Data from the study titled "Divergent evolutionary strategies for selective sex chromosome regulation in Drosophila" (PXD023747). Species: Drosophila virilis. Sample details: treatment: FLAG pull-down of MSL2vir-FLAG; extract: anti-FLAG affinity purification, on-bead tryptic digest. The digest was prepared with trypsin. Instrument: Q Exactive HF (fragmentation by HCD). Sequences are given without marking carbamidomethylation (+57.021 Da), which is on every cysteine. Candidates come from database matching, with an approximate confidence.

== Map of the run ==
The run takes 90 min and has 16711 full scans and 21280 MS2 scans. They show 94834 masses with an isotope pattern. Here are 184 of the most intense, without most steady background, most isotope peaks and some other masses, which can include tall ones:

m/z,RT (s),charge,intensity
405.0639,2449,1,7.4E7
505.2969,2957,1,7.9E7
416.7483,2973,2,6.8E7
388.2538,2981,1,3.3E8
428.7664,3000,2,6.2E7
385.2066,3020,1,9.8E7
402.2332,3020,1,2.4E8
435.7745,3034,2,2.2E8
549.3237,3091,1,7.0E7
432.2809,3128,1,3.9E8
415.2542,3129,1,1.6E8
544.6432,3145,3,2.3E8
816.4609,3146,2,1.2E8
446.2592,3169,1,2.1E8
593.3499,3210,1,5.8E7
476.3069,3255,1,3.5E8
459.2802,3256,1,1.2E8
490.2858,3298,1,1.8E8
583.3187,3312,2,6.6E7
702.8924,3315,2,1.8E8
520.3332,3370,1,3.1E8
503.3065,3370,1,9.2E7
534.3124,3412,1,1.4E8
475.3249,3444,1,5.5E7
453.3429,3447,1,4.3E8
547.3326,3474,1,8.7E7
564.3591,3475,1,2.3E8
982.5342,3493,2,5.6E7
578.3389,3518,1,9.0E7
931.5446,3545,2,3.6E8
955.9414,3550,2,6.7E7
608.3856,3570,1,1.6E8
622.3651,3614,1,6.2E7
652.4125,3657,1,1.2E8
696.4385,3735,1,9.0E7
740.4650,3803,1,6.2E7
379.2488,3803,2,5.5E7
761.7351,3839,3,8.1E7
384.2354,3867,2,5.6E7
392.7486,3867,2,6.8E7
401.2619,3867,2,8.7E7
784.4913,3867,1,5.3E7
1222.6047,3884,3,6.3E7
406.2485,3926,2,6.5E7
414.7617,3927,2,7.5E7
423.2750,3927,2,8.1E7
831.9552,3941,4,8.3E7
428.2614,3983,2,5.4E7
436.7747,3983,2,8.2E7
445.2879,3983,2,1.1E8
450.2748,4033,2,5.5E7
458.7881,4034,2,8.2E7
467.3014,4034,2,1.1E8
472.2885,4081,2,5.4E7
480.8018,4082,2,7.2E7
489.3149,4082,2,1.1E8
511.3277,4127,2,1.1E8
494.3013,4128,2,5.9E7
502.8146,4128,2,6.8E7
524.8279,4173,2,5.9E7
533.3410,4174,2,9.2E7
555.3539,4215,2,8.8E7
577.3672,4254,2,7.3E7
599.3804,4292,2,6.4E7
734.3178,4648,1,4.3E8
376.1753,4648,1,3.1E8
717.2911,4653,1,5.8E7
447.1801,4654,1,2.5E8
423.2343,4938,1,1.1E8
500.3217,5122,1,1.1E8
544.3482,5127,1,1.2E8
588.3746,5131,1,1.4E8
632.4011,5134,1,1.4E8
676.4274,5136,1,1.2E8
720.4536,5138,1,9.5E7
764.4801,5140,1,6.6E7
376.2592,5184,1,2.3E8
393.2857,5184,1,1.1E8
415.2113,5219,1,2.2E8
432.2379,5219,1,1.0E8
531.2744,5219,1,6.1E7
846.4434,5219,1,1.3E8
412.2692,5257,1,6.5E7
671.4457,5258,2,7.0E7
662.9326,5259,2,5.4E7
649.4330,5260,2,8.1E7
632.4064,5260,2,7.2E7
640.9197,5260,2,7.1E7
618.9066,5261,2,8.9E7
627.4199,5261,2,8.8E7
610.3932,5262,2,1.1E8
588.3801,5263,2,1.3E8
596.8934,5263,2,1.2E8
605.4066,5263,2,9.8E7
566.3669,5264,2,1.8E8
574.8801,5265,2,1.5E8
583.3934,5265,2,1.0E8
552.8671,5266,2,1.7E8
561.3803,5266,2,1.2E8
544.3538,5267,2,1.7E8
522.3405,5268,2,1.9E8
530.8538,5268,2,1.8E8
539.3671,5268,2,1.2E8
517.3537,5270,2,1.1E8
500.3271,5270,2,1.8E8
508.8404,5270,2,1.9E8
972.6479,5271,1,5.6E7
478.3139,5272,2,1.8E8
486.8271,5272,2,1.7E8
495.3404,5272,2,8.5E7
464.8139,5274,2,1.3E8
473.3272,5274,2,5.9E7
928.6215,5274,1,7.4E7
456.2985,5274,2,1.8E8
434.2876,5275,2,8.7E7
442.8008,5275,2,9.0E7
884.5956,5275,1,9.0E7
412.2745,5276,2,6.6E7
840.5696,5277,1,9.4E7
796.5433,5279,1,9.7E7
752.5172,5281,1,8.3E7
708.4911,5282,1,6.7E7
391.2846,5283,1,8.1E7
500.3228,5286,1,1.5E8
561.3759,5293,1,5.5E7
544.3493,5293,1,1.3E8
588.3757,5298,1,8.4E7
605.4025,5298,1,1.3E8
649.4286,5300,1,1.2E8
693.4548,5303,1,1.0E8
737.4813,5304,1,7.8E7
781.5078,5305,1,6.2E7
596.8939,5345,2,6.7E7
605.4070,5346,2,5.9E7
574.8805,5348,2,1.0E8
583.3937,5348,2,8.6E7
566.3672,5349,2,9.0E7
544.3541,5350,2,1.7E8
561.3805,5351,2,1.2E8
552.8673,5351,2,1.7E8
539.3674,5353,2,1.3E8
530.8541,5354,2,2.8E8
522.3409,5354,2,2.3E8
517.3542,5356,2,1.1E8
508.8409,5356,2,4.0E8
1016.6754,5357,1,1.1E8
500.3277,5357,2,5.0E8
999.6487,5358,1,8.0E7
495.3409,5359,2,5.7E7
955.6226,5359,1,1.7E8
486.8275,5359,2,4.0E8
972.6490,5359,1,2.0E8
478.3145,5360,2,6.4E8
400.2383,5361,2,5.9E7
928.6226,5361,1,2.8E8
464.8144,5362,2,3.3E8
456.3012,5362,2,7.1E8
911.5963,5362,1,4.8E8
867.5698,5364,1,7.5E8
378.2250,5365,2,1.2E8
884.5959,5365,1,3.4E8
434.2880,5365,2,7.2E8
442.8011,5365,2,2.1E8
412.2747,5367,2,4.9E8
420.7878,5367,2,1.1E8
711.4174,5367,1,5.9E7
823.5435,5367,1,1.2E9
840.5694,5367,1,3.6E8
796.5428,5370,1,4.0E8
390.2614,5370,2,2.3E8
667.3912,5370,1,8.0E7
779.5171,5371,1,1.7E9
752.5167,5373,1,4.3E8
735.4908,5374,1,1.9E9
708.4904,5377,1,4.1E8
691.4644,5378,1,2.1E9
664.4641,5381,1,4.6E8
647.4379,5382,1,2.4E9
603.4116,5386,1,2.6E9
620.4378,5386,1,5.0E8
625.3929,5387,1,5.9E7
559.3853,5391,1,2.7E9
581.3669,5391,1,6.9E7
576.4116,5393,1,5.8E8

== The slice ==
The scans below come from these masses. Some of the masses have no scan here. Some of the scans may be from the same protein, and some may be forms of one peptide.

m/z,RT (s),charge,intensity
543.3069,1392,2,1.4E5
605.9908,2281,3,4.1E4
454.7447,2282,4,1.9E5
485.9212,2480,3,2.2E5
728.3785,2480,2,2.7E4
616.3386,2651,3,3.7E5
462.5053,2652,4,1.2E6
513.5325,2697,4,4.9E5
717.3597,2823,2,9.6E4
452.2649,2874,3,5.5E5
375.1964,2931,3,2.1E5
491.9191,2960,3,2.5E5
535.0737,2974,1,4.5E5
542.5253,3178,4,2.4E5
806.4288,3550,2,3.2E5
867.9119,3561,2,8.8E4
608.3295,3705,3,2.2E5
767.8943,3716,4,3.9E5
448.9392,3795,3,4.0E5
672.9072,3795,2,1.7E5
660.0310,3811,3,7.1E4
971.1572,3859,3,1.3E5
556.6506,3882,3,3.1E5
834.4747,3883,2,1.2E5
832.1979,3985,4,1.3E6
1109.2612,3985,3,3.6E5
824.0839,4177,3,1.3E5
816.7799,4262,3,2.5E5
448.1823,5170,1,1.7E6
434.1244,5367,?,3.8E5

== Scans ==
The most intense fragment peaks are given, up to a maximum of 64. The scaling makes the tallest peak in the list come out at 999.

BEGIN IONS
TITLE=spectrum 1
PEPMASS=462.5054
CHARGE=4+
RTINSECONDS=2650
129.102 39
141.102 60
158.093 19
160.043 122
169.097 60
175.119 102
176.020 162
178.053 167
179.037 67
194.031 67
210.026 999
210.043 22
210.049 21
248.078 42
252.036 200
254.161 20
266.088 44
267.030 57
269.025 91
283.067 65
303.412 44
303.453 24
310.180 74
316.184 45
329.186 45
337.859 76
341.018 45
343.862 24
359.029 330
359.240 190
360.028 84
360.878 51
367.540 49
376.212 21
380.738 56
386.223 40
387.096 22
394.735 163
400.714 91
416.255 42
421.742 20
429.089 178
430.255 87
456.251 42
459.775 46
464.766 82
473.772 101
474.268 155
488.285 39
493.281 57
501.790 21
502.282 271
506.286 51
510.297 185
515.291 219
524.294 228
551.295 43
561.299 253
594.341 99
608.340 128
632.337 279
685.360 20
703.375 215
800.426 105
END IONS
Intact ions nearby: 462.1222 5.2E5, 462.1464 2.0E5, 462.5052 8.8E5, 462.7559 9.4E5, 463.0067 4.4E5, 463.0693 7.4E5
Peaks accounted for: 175.119 [y1], 359.240 [y3], 474.268 [y4], 561.299 [y5], 632.337 [y6], 703.375 [y7], 800.426 [y8], 400.714 [y8 2+], 394.735 [b6 2+], 430.255 [b7 2+], 473.772 [b8 2+], 316.184 [b8 3+], 524.294 [b9 2+], 608.340 [b11 2+], 158.093 [y1-NH3], 456.251 [y4-H2O], 685.360 [y7-H2O], 386.223 [b6-NH3 2+], 421.742 [b7-NH3 2+], 464.766 [b8-H2O 2+], 515.291 [b9-H2O 2+]
Possible peptides:
  RRPQLHASTPAASDALR | 99%

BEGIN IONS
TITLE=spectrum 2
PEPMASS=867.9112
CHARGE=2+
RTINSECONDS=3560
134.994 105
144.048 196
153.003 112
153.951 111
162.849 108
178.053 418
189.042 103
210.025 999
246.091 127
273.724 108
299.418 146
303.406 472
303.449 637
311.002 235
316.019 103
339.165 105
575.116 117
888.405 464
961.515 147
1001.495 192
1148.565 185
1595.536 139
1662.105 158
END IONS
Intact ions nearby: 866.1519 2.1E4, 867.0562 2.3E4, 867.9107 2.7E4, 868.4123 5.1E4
Peaks accounted for: 888.405 [y7], 1001.495 [y8], 1148.565 [y9], 246.091 [b3]
Possible peptides:
  MGGVNQFIWNNNANR | 90%

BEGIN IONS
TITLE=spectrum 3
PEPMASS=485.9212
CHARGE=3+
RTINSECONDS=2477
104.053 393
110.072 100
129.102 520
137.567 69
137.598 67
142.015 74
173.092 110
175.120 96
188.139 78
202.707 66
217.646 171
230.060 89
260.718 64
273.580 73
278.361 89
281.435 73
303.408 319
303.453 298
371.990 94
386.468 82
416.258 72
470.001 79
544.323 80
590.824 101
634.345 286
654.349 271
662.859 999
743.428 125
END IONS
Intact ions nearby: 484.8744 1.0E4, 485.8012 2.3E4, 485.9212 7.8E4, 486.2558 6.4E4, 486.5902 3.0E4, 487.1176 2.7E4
Peaks accounted for: 175.120 [y1], 416.258 [y3], 544.323 [y4], 590.824 [y9 2+], 634.345 [y10 2+], 662.859 [y11 2+], 654.349 [y11-NH3 2+], 104.053 [Imm-M], 110.072 [Imm-H]
Possible peptides:
  MGSTLREHQLQR | 99%

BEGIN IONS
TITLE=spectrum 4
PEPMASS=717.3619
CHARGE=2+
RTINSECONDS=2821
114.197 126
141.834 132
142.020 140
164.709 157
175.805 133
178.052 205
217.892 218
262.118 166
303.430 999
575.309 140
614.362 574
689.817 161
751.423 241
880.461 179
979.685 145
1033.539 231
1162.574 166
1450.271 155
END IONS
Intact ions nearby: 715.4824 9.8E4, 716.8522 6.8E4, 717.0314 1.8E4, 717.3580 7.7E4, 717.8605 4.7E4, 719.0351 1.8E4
Peaks accounted for: 614.362 [y6], 751.423 [y7], 880.461 [y8], 262.118 [b2]
Possible peptides:
  NFYQEHPTVAAR selected as M+1 | 85%

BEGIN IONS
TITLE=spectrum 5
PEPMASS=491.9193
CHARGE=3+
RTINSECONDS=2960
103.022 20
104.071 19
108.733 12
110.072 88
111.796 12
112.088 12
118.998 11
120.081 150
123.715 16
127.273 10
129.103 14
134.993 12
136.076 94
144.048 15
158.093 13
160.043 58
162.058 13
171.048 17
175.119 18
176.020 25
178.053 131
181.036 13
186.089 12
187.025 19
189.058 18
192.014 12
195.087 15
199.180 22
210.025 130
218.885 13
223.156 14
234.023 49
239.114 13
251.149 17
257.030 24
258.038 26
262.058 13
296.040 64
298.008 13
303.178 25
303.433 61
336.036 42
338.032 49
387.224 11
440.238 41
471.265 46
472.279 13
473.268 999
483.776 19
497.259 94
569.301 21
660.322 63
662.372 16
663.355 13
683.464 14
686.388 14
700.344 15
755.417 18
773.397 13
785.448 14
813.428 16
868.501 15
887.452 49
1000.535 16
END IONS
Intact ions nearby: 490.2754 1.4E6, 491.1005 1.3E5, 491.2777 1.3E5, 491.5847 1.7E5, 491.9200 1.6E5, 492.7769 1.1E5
Peaks accounted for: 175.119 [y1], 303.178 [y2], 440.238 [y3], 497.259 [y4], 660.322 [y5], 887.452 [y7], 1000.535 [y8], 569.301 [y9 2+], 700.344 [b6], 813.428 [b7], 158.093 [y1-NH3], 110.072 [Imm-H], 112.088 [Imm-R-NH3], 120.081 [Imm-F], 136.076 [Imm-Y]
Possible peptides:
  FSTHLNLYGHQR selected as M+1 | 99%

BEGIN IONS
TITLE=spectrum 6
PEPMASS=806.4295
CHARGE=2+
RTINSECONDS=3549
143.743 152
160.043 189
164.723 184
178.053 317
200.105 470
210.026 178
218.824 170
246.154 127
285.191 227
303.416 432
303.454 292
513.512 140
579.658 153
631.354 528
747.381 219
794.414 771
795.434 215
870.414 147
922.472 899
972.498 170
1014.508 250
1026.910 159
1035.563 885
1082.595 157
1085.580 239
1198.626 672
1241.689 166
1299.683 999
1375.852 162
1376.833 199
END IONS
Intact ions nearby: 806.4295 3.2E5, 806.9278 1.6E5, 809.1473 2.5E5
Peaks accounted for: 246.154 [y2], 631.354 [y6], 794.414 [y7], 922.472 [y8], 1035.563 [y9], 1198.626 [y10], 1299.683 [y11], 200.105 [b3]
Possible peptides:
  AAGLTYIQYSNIAAR | 99%

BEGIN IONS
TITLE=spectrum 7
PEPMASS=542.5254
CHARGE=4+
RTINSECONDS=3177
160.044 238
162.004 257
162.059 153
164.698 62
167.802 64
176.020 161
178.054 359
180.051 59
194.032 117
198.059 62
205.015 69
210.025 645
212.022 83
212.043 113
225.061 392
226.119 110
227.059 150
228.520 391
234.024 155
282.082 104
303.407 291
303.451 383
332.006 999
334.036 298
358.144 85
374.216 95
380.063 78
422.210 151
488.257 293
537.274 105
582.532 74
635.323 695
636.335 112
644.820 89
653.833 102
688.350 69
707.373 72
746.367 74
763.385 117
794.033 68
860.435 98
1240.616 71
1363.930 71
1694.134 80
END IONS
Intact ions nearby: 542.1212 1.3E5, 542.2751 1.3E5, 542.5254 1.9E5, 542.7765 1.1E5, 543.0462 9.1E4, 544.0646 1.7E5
Peaks accounted for: 374.216 [y3], 488.257 [y4], 635.323 [y5], 763.385 [y6], 860.435 [y7], 653.833 [b11 2+], 746.367 [y6-NH3], 422.210 [y7-NH3 2+], 644.820 [b11-H2O 2+], 358.144 [internal EPM]
Possible peptides:
  KRIEPMESTFSPQFNAQR selected as M+1 | 90%

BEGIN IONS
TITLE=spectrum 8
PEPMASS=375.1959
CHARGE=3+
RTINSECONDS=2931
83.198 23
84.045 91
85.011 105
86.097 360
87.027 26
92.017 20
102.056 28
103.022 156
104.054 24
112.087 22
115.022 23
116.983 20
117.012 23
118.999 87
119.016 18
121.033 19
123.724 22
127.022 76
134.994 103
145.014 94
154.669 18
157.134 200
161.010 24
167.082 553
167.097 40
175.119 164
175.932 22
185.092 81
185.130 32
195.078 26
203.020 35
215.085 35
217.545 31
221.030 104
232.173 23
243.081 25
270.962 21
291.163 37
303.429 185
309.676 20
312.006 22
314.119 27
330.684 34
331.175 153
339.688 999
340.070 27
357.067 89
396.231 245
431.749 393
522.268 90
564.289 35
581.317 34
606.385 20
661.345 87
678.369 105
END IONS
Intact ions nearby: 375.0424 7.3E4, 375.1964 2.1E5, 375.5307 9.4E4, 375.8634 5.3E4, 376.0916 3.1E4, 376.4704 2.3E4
Peaks accounted for: 175.119 [y1], 581.317 [y4], 291.163 [y4 2+], 678.369 [y5], 339.688 [y5 2+], 396.231 [y6 2+], 431.749 [y7 2+], 564.289 [y4-NH3], 661.345 [y5-NH3], 330.684 [y5-H2O 2+], 331.175 [y5-NH3 2+], 243.081 [b2-H2O], 314.119 [b3-H2O], 102.056 [a1], 157.134 [internal AL-CO], 167.082 [internal PS-H2O], 185.092 [internal PS], 185.130 [internal AL], 84.045 [Imm-E-H2O], 86.097 [Imm-L/I], 104.054 [Imm-M], 112.087 [Imm-R-NH3]
Possible peptides:
  EMALPSYRR selected as M+1 | 99%

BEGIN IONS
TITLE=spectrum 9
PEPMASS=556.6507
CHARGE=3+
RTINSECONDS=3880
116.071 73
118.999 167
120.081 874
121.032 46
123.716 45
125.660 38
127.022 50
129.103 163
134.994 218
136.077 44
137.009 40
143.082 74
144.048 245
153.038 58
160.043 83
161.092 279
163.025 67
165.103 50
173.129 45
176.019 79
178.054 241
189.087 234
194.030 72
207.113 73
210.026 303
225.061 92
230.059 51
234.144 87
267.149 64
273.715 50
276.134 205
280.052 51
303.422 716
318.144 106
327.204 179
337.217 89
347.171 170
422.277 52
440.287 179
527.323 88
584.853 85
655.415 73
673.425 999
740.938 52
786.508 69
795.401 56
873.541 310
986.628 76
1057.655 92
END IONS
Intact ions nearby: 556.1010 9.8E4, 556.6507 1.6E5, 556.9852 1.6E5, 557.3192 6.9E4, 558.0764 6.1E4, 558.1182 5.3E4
Peaks accounted for: 234.144 [y2], 673.425 [y6], 337.217 [y6 2+], 786.508 [y7], 873.541 [y8], 986.628 [y9], 1057.655 [y10], 189.087 [b2], 795.401 [b7], 129.103 [y1-H2O], 655.415 [y6-H2O], 584.853 [y11-NH3 2+], 318.144 [b3-H2O], 161.092 [a2], 276.134 [internal FQ], 327.204 [internal PTK], 347.171 [internal FQA], 440.287 [internal IPTK], 527.323 [internal PTKIS], 120.081 [Imm-F]
Possible peptides:
  TSFFQALSIPTKISK | 99%

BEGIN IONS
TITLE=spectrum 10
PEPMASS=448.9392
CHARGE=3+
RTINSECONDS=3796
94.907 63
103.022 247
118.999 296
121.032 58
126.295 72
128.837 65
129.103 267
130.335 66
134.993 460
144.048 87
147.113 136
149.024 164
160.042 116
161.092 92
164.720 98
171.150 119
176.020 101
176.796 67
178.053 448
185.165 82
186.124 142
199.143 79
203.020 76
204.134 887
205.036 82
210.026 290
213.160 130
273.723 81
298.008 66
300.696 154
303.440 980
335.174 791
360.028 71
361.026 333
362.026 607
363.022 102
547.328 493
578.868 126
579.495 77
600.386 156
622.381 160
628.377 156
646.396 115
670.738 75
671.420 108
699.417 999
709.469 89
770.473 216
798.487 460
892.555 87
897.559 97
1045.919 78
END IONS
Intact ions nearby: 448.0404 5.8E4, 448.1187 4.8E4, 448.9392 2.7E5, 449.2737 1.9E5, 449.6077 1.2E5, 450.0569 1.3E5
Peaks accounted for: 147.113 [y1], 204.134 [y2], 335.174 [y3], 547.328 [y5], 646.396 [y6], 578.868 [y11 2+], 622.381 [y12 2+], 628.377 [b6], 699.417 [b7], 798.487 [b8], 897.559 [b9], 129.103 [y1-H2O], 186.124 [y2-H2O], 161.092 [a2], 600.386 [a6], 671.420 [a7]
Possible peptides:
  TSLRGLAVVLMGK | 99%

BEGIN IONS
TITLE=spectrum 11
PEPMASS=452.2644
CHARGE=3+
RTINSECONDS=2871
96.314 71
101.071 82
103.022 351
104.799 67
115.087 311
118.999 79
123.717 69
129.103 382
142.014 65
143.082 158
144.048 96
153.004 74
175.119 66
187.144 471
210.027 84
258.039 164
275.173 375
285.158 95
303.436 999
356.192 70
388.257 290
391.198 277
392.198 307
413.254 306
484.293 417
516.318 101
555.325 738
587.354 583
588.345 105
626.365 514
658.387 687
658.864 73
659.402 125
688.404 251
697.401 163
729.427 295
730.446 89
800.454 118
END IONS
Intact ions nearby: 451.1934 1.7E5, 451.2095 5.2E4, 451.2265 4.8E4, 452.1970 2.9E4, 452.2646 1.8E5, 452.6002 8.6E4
Peaks accounted for: 275.173 [y3], 388.257 [y4], 516.318 [y5], 587.354 [y6], 658.387 [y7], 729.427 [y8], 800.454 [y9], 413.254 [b5], 484.293 [b6], 555.325 [b7], 626.365 [b8], 697.401 [b9], 129.103 [y1-H2O], 115.087 [internal AA-CO], 143.082 [internal AA], 285.158 [internal AAAA], 101.071 [Imm-Q]
Possible peptides:
  KAAAAAAAAAAQLGAK | 99%

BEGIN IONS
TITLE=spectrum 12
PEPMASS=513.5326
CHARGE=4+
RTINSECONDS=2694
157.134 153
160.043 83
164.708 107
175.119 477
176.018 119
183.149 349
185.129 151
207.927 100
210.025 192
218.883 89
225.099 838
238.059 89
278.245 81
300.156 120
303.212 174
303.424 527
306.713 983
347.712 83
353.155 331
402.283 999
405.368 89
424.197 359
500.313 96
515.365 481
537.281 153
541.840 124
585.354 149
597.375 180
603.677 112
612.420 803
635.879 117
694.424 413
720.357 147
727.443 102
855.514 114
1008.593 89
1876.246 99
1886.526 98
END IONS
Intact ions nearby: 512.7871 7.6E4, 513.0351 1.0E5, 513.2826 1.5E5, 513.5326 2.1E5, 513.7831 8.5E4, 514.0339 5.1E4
Peaks accounted for: 175.119 [y1], 402.283 [y3], 515.365 [y4], 612.420 [y5], 306.713 [y5 2+], 225.099 [b2], 720.357 [b11 2+]
Possible peptides:
  HSWCIM[Oxidation]LPLERPIKVR | 85%
Apparently also in the isolation window: SHQALENTSKVQDPIVKR [z=4] - 303.212 [y2], 353.155 [b3], 424.197 [b4], 537.281 [b5], 727.443 [y6]

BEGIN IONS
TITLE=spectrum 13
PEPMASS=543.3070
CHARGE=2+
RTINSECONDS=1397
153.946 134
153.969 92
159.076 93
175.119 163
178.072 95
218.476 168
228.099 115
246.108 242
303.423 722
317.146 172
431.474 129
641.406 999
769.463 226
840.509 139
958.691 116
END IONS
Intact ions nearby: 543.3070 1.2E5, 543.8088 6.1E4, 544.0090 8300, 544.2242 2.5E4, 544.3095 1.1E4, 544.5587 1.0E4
Peaks accounted for: 175.119 [y1], 641.406 [y5], 769.463 [y6], 840.509 [y7], 246.108 [b3], 317.146 [b4], 228.099 [b3-H2O], 159.076 [internal SA]
Possible peptides:
  SSAAQPLQKR | 90%

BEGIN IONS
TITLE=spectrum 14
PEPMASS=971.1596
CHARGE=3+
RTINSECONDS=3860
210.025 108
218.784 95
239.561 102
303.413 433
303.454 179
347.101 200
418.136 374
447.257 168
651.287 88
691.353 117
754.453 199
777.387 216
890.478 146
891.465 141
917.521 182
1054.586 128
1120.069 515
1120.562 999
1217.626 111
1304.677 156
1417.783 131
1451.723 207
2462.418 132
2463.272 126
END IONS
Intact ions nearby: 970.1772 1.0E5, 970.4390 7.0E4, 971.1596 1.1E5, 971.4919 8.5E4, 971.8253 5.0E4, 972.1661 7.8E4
Peaks accounted for: 754.453 [y7], 917.521 [y8], 1054.586 [y9], 1217.626 [y10], 1304.677 [y11], 1417.783 [y12], 1120.069 [y21 2+], 2463.272 [y23-H2O], 1120.562 [y21 2+ 13C]
Possible peptides:
  ALMGGELPASSTYSGALSYHYPQAGLIR selected as M+1 | 90%

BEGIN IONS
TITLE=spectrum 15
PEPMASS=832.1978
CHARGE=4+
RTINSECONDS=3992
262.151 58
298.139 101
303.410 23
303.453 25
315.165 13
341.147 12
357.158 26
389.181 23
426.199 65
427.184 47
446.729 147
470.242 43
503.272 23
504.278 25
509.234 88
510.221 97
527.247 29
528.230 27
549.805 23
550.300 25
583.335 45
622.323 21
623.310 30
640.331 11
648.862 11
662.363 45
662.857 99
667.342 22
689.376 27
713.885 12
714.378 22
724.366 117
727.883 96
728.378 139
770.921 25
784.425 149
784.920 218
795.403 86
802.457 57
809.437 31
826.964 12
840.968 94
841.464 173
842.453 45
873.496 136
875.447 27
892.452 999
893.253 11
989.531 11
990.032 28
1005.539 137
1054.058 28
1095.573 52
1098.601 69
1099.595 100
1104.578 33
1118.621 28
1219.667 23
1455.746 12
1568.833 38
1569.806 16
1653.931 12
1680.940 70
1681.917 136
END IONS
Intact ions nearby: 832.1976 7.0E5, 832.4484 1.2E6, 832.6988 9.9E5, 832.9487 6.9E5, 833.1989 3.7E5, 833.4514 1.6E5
Peaks accounted for: 262.151 [y2], 504.278 [y4], 667.342 [y5], 724.366 [y6], 795.403 [y7], 892.452 [y8], 446.729 [y8 2+], 1005.539 [y9], 503.272 [y9 2+], 1118.621 [y10], 1219.667 [y11], 689.376 [b6], 802.457 [b7], 873.496 [b8], 1098.601 [b10], 549.805 [b10 2+], 662.363 [b12 2+], 727.883 [b13 2+], 784.425 [b14 2+], 1680.940 [b15], 840.968 [b15 2+], 989.531 [b18 2+], 1095.573 [b20-NH3 2+], 298.139 [internal PAE], 357.158 [internal PQM], 389.181 [internal PAGY], 426.199 [internal PAEQ], 470.242 [internal PQML], 527.247 [internal PAEQT], 640.331 [internal PAEQTL], 728.378 [b13 2+ 13C], 784.920 [b14 2+ 13C], 841.464 [b15 2+ 13C], 990.032 [b18 2+ 13C], 1099.595 [b10 13C]
Possible peptides:
  ILTHSHIAPQPQMLIPAEQTLLPAGYIESR selected as M+1 | 90%

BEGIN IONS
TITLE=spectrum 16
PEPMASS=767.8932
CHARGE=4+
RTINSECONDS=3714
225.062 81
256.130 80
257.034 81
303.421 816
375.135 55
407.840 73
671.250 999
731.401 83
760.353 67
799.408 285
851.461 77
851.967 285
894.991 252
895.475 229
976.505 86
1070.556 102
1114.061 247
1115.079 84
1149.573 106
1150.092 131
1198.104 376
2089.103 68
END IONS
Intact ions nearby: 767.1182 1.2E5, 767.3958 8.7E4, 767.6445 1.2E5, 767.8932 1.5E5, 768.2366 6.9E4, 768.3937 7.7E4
Peaks accounted for: 851.461 [y15 2+], 894.991 [y16 2+], 976.505 [y17 2+], 1070.556 [y19 2+], 1114.061 [y20 2+], 1149.573 [y21 2+], 1198.104 [y22 2+], 256.130 [internal PAS], 375.135 [internal MGGE], 851.967 [y15 2+ 13C]
Possible peptides:
  ALMGGELPASSTYSGALSYHYPQAGLIRR selected as M+2 | 90%

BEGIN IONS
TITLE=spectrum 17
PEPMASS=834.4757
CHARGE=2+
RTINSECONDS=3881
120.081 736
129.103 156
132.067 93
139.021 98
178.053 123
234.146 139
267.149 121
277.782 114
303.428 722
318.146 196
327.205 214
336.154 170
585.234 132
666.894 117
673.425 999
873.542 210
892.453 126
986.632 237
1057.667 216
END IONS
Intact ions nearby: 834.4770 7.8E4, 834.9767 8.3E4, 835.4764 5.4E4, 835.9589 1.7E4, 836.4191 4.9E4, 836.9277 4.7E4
Same neutral mass as scan 9, at another charge and at about the same time. The peaks in common include scan 9's y2, y6, y8, y9 and y10.
Peaks accounted for: 234.146 [y2], 673.425 [y6], 873.542 [y8], 986.632 [y9], 1057.667 [y10], 666.894 [y12 2+], 336.154 [b3], 129.103 [y1-H2O], 318.146 [b3-H2O], 327.205 [internal PTK], 120.081 [Imm-F]
Possible peptides:
  TSFFQALSIPTKISK | 90%

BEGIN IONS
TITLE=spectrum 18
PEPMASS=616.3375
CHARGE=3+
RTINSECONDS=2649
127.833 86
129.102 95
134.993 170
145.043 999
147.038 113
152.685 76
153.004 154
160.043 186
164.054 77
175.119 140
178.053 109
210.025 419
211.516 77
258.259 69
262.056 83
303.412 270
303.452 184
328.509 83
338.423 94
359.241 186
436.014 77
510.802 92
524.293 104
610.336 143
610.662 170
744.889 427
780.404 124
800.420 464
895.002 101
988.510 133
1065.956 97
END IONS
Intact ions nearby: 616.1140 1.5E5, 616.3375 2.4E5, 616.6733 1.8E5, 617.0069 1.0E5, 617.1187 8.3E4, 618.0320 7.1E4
Same neutral mass as scan 1, in a different charge state and at about the same time. The peaks in common include that scan's b9 2+, y1, y3 and y8.
Peaks accounted for: 175.119 [y1], 359.241 [y3], 800.420 [y8], 988.510 [y10], 524.293 [b9 2+], 744.889 [b14 2+], 780.404 [b15 2+], 610.336 [p-H2O 3+], 610.662 [p-NH3 3+]
Possible peptides:
  RRPQLHASTPAASDALR | 90%

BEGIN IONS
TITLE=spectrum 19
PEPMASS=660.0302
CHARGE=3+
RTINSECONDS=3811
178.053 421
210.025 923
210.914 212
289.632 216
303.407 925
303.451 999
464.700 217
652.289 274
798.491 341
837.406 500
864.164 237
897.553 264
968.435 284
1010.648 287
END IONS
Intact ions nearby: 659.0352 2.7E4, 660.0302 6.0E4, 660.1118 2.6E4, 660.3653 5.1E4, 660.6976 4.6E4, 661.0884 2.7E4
Against scan 10, the neutral mass is about 633.27 Da heavier. Recurring here: scan 10's b8 and b9. Shifted by that mass: that scan's y2 to 837.406 (y7 here), y3 to 968.435 (y8 here).
Peaks accounted for: 652.289 [y5], 837.406 [y7], 968.435 [y8], 798.491 [b8], 897.553 [b9], 1010.648 [b10]
Possible peptides:
  TSLRGLAVVLMGKNTMMR | 90%

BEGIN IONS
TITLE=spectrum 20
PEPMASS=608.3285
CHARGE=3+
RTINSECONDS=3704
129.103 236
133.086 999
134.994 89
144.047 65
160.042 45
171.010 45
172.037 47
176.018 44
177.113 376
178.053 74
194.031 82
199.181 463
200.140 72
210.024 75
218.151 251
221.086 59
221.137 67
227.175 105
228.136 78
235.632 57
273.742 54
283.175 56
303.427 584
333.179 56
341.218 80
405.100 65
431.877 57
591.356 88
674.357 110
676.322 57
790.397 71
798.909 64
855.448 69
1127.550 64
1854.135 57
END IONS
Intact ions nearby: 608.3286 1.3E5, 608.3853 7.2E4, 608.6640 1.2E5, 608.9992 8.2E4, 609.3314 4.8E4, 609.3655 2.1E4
Peaks accounted for: 218.151 [y2], 333.179 [y3], 674.357 [y6], 1127.550 [y10], 798.909 [y14 2+], 855.448 [y15 2+], 227.175 [b2], 341.218 [b3], 129.103 [y1-H2O], 200.140 [y2-H2O], 790.397 [y14-NH3 2+], 199.181 [a2]
Possible peptides:
  ILNLLENHTTPLMDAK | 90%

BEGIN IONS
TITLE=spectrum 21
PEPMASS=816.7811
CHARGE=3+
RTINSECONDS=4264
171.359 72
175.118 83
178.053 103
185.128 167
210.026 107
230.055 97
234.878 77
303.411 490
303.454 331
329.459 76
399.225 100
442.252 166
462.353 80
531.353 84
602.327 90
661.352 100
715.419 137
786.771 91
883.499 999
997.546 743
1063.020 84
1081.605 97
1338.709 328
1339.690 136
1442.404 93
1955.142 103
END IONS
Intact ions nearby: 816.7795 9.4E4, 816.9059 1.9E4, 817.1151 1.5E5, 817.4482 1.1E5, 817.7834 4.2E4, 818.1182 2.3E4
Peaks accounted for: 175.118 [y1], 602.327 [y5], 715.419 [y6], 883.499 [y8], 442.252 [y8 2+], 997.546 [y9], 185.128 [b2], 399.225 [b4], 1081.605 [b10], 1338.709 [b12], 661.352 [b12-NH3 2+]
Possible peptides:
  ALVDVLREANQEINPALENLAR | 90%

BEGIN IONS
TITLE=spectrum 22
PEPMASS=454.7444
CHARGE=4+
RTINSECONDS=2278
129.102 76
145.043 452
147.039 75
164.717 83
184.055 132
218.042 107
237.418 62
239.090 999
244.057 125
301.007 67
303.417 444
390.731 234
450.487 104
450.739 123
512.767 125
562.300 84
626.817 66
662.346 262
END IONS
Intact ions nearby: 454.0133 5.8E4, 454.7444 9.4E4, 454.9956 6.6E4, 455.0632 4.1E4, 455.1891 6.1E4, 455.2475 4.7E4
Peaks accounted for: 390.731 [y6 2+], 512.767 [y8 2+], 562.300 [y9 2+], 626.817 [y10 2+], 662.346 [y11 2+], 450.487 [p-NH3 4+], 450.739 [p-NH3 4+ 13C]
Possible peptides:
  QVHKAEVDEHRLQAR | 90%

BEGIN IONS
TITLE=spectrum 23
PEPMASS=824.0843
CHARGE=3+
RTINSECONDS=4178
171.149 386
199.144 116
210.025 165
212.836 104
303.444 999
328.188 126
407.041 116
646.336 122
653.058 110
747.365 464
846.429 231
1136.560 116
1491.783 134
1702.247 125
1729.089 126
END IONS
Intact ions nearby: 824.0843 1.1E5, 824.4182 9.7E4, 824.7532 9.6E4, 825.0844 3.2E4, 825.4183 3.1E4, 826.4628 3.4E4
Peaks accounted for: 747.365 [y8], 846.429 [y9], 1491.783 [y14], 1136.560 [y20 2+], 199.144 [b2], 328.188 [b3], 171.149 [a2], 646.336 [internal PKCFI]
Possible peptides:
  VVELFDEFPKCFIVGADNVGSK | 60%

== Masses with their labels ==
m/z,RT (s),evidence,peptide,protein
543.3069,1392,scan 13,SSAAQPLQKR,Nuclear pore complex protein Nup153 (B4MEH1)
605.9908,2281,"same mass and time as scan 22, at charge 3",QVHKAEVDEHRLQAR,GJ14807
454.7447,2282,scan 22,QVHKAEVDEHRLQAR,GJ14807
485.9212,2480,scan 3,MGSTLREHQLQR,Nuclear pore complex protein Nup153 (B4MEH1)
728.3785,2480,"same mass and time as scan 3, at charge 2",MGSTLREHQLQR,Nuclear pore complex protein Nup153 (B4MEH1)
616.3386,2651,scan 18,RRPQLHASTPAASDALR,Nuclear pore complex protein Nup153 (B4MEH1)
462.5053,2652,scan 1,RRPQLHASTPAASDALR,Nuclear pore complex protein Nup153 (B4MEH1)
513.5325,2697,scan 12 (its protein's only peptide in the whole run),HSWCIM[Oxidation]LPLERPIKVR,Ionotropic glutamate receptor C-terminal domain-containing protein (B4M0R5) (rests on one peptide)
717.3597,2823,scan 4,NFYQEHPTVAAR selected as M+1,RNA helicase (B4MBS5)
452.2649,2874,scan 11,KAAAAAAAAAAQLGAK,GJ14807
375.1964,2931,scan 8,EMALPSYRR selected as M+1,Nuclear pore complex protein Nup153 (B4MEH1)
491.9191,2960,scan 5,FSTHLNLYGHQR selected as M+1,Nuclear pore complex protein Nup153 (B4MEH1)
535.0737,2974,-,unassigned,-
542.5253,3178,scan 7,KRIEPMESTFSPQFNAQR selected as M+1,Nuclear pore complex protein Nup153 (B4MEH1)
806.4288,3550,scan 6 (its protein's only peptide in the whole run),AAGLTYIQYSNIAAR,"Uncharacterized protein, isoform A (B4MGD5) (rests on one peptide)"
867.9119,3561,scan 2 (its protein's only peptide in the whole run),MGGVNQFIWNNNANR,"Uncharacterized protein, isoform B (D0Z786) (rests on one peptide)"
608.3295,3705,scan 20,ILNLLENHTTPLMDAK,Nuclear pore complex protein Nup153 (B4MEH1)
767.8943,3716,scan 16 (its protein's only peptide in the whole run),ALMGGELPASSTYSGALSYHYPQAGLIRR selected as M+2,"Uncharacterized protein, isoform E (B4MBH9) (rests on one peptide)"
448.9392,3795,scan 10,TSLRGLAVVLMGK,60S acidic ribosomal protein P0 (B4LE06)
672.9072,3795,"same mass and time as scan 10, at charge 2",TSLRGLAVVLMGK,60S acidic ribosomal protein P0 (B4LE06)
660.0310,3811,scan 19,TSLRGLAVVLMGKNTMMR,60S acidic ribosomal protein P0 (B4LE06)
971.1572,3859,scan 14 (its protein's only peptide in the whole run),ALMGGELPASSTYSGALSYHYPQAGLIR selected as M+1,"Uncharacterized protein, isoform E (B4MBH9) (rests on one peptide)"
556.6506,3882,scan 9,TSFFQALSIPTKISK,60S acidic ribosomal protein P0 (B4LE06)
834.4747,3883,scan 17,TSFFQALSIPTKISK,60S acidic ribosomal protein P0 (B4LE06)
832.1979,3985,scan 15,ILTHSHIAPQPQMLIPAEQTLLPAGYIESR selected as M+1,Dvir\msl-2
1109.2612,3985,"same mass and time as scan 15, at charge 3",ILTHSHIAPQPQMLIPAEQTLLPAGYIESR selected as M+1,Dvir\msl-2
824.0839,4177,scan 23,VVELFDEFPKCFIVGADNVGSK (uncertain),"60S acidic ribosomal protein P0 (B4LE06), if the peptide is right"
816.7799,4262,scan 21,ALVDVLREANQEINPALENLAR,RNA helicase (B4MBS5)
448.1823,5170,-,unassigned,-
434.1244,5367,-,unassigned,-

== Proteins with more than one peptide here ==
- Scans 1, 3, 5, 7, 8, 13, 18 and 20: 7 peptides of Nuclear pore complex protein Nup153 (Dvir\GJ14813, B4MEH1). These scans cover residues 173-217, 225-236, 281-289, 543-558 and 560-571 of its 1322 residues.
- Scans 4 and 21: 2 peptides of RNA helicase (Dvir\GJ14499, B4MBS5). These scans cover residues 246-257 and 645-666 of its 733 residues.
- Scans 9, 10, 17 and 19: 3 peptides of 60S acidic ribosomal protein P0 (Dvir\GJ13582, B4LE06). These scans cover residues 45-62 and 135-149 of its 317 residues. Scan 23 may belong here too.
- Scans 11 and 22: 2 peptides of Pescadillo homolog (GJ14807, B4LQD0). These scans cover residues 553-567 and 618-633 of its 633 residues.
- Scans 14 and 16: 2 peptides of Uncharacterized protein, isoform E (Dvir\GJ14297, B4MBH9). These scans cover residues 710-738 of its 815 residues.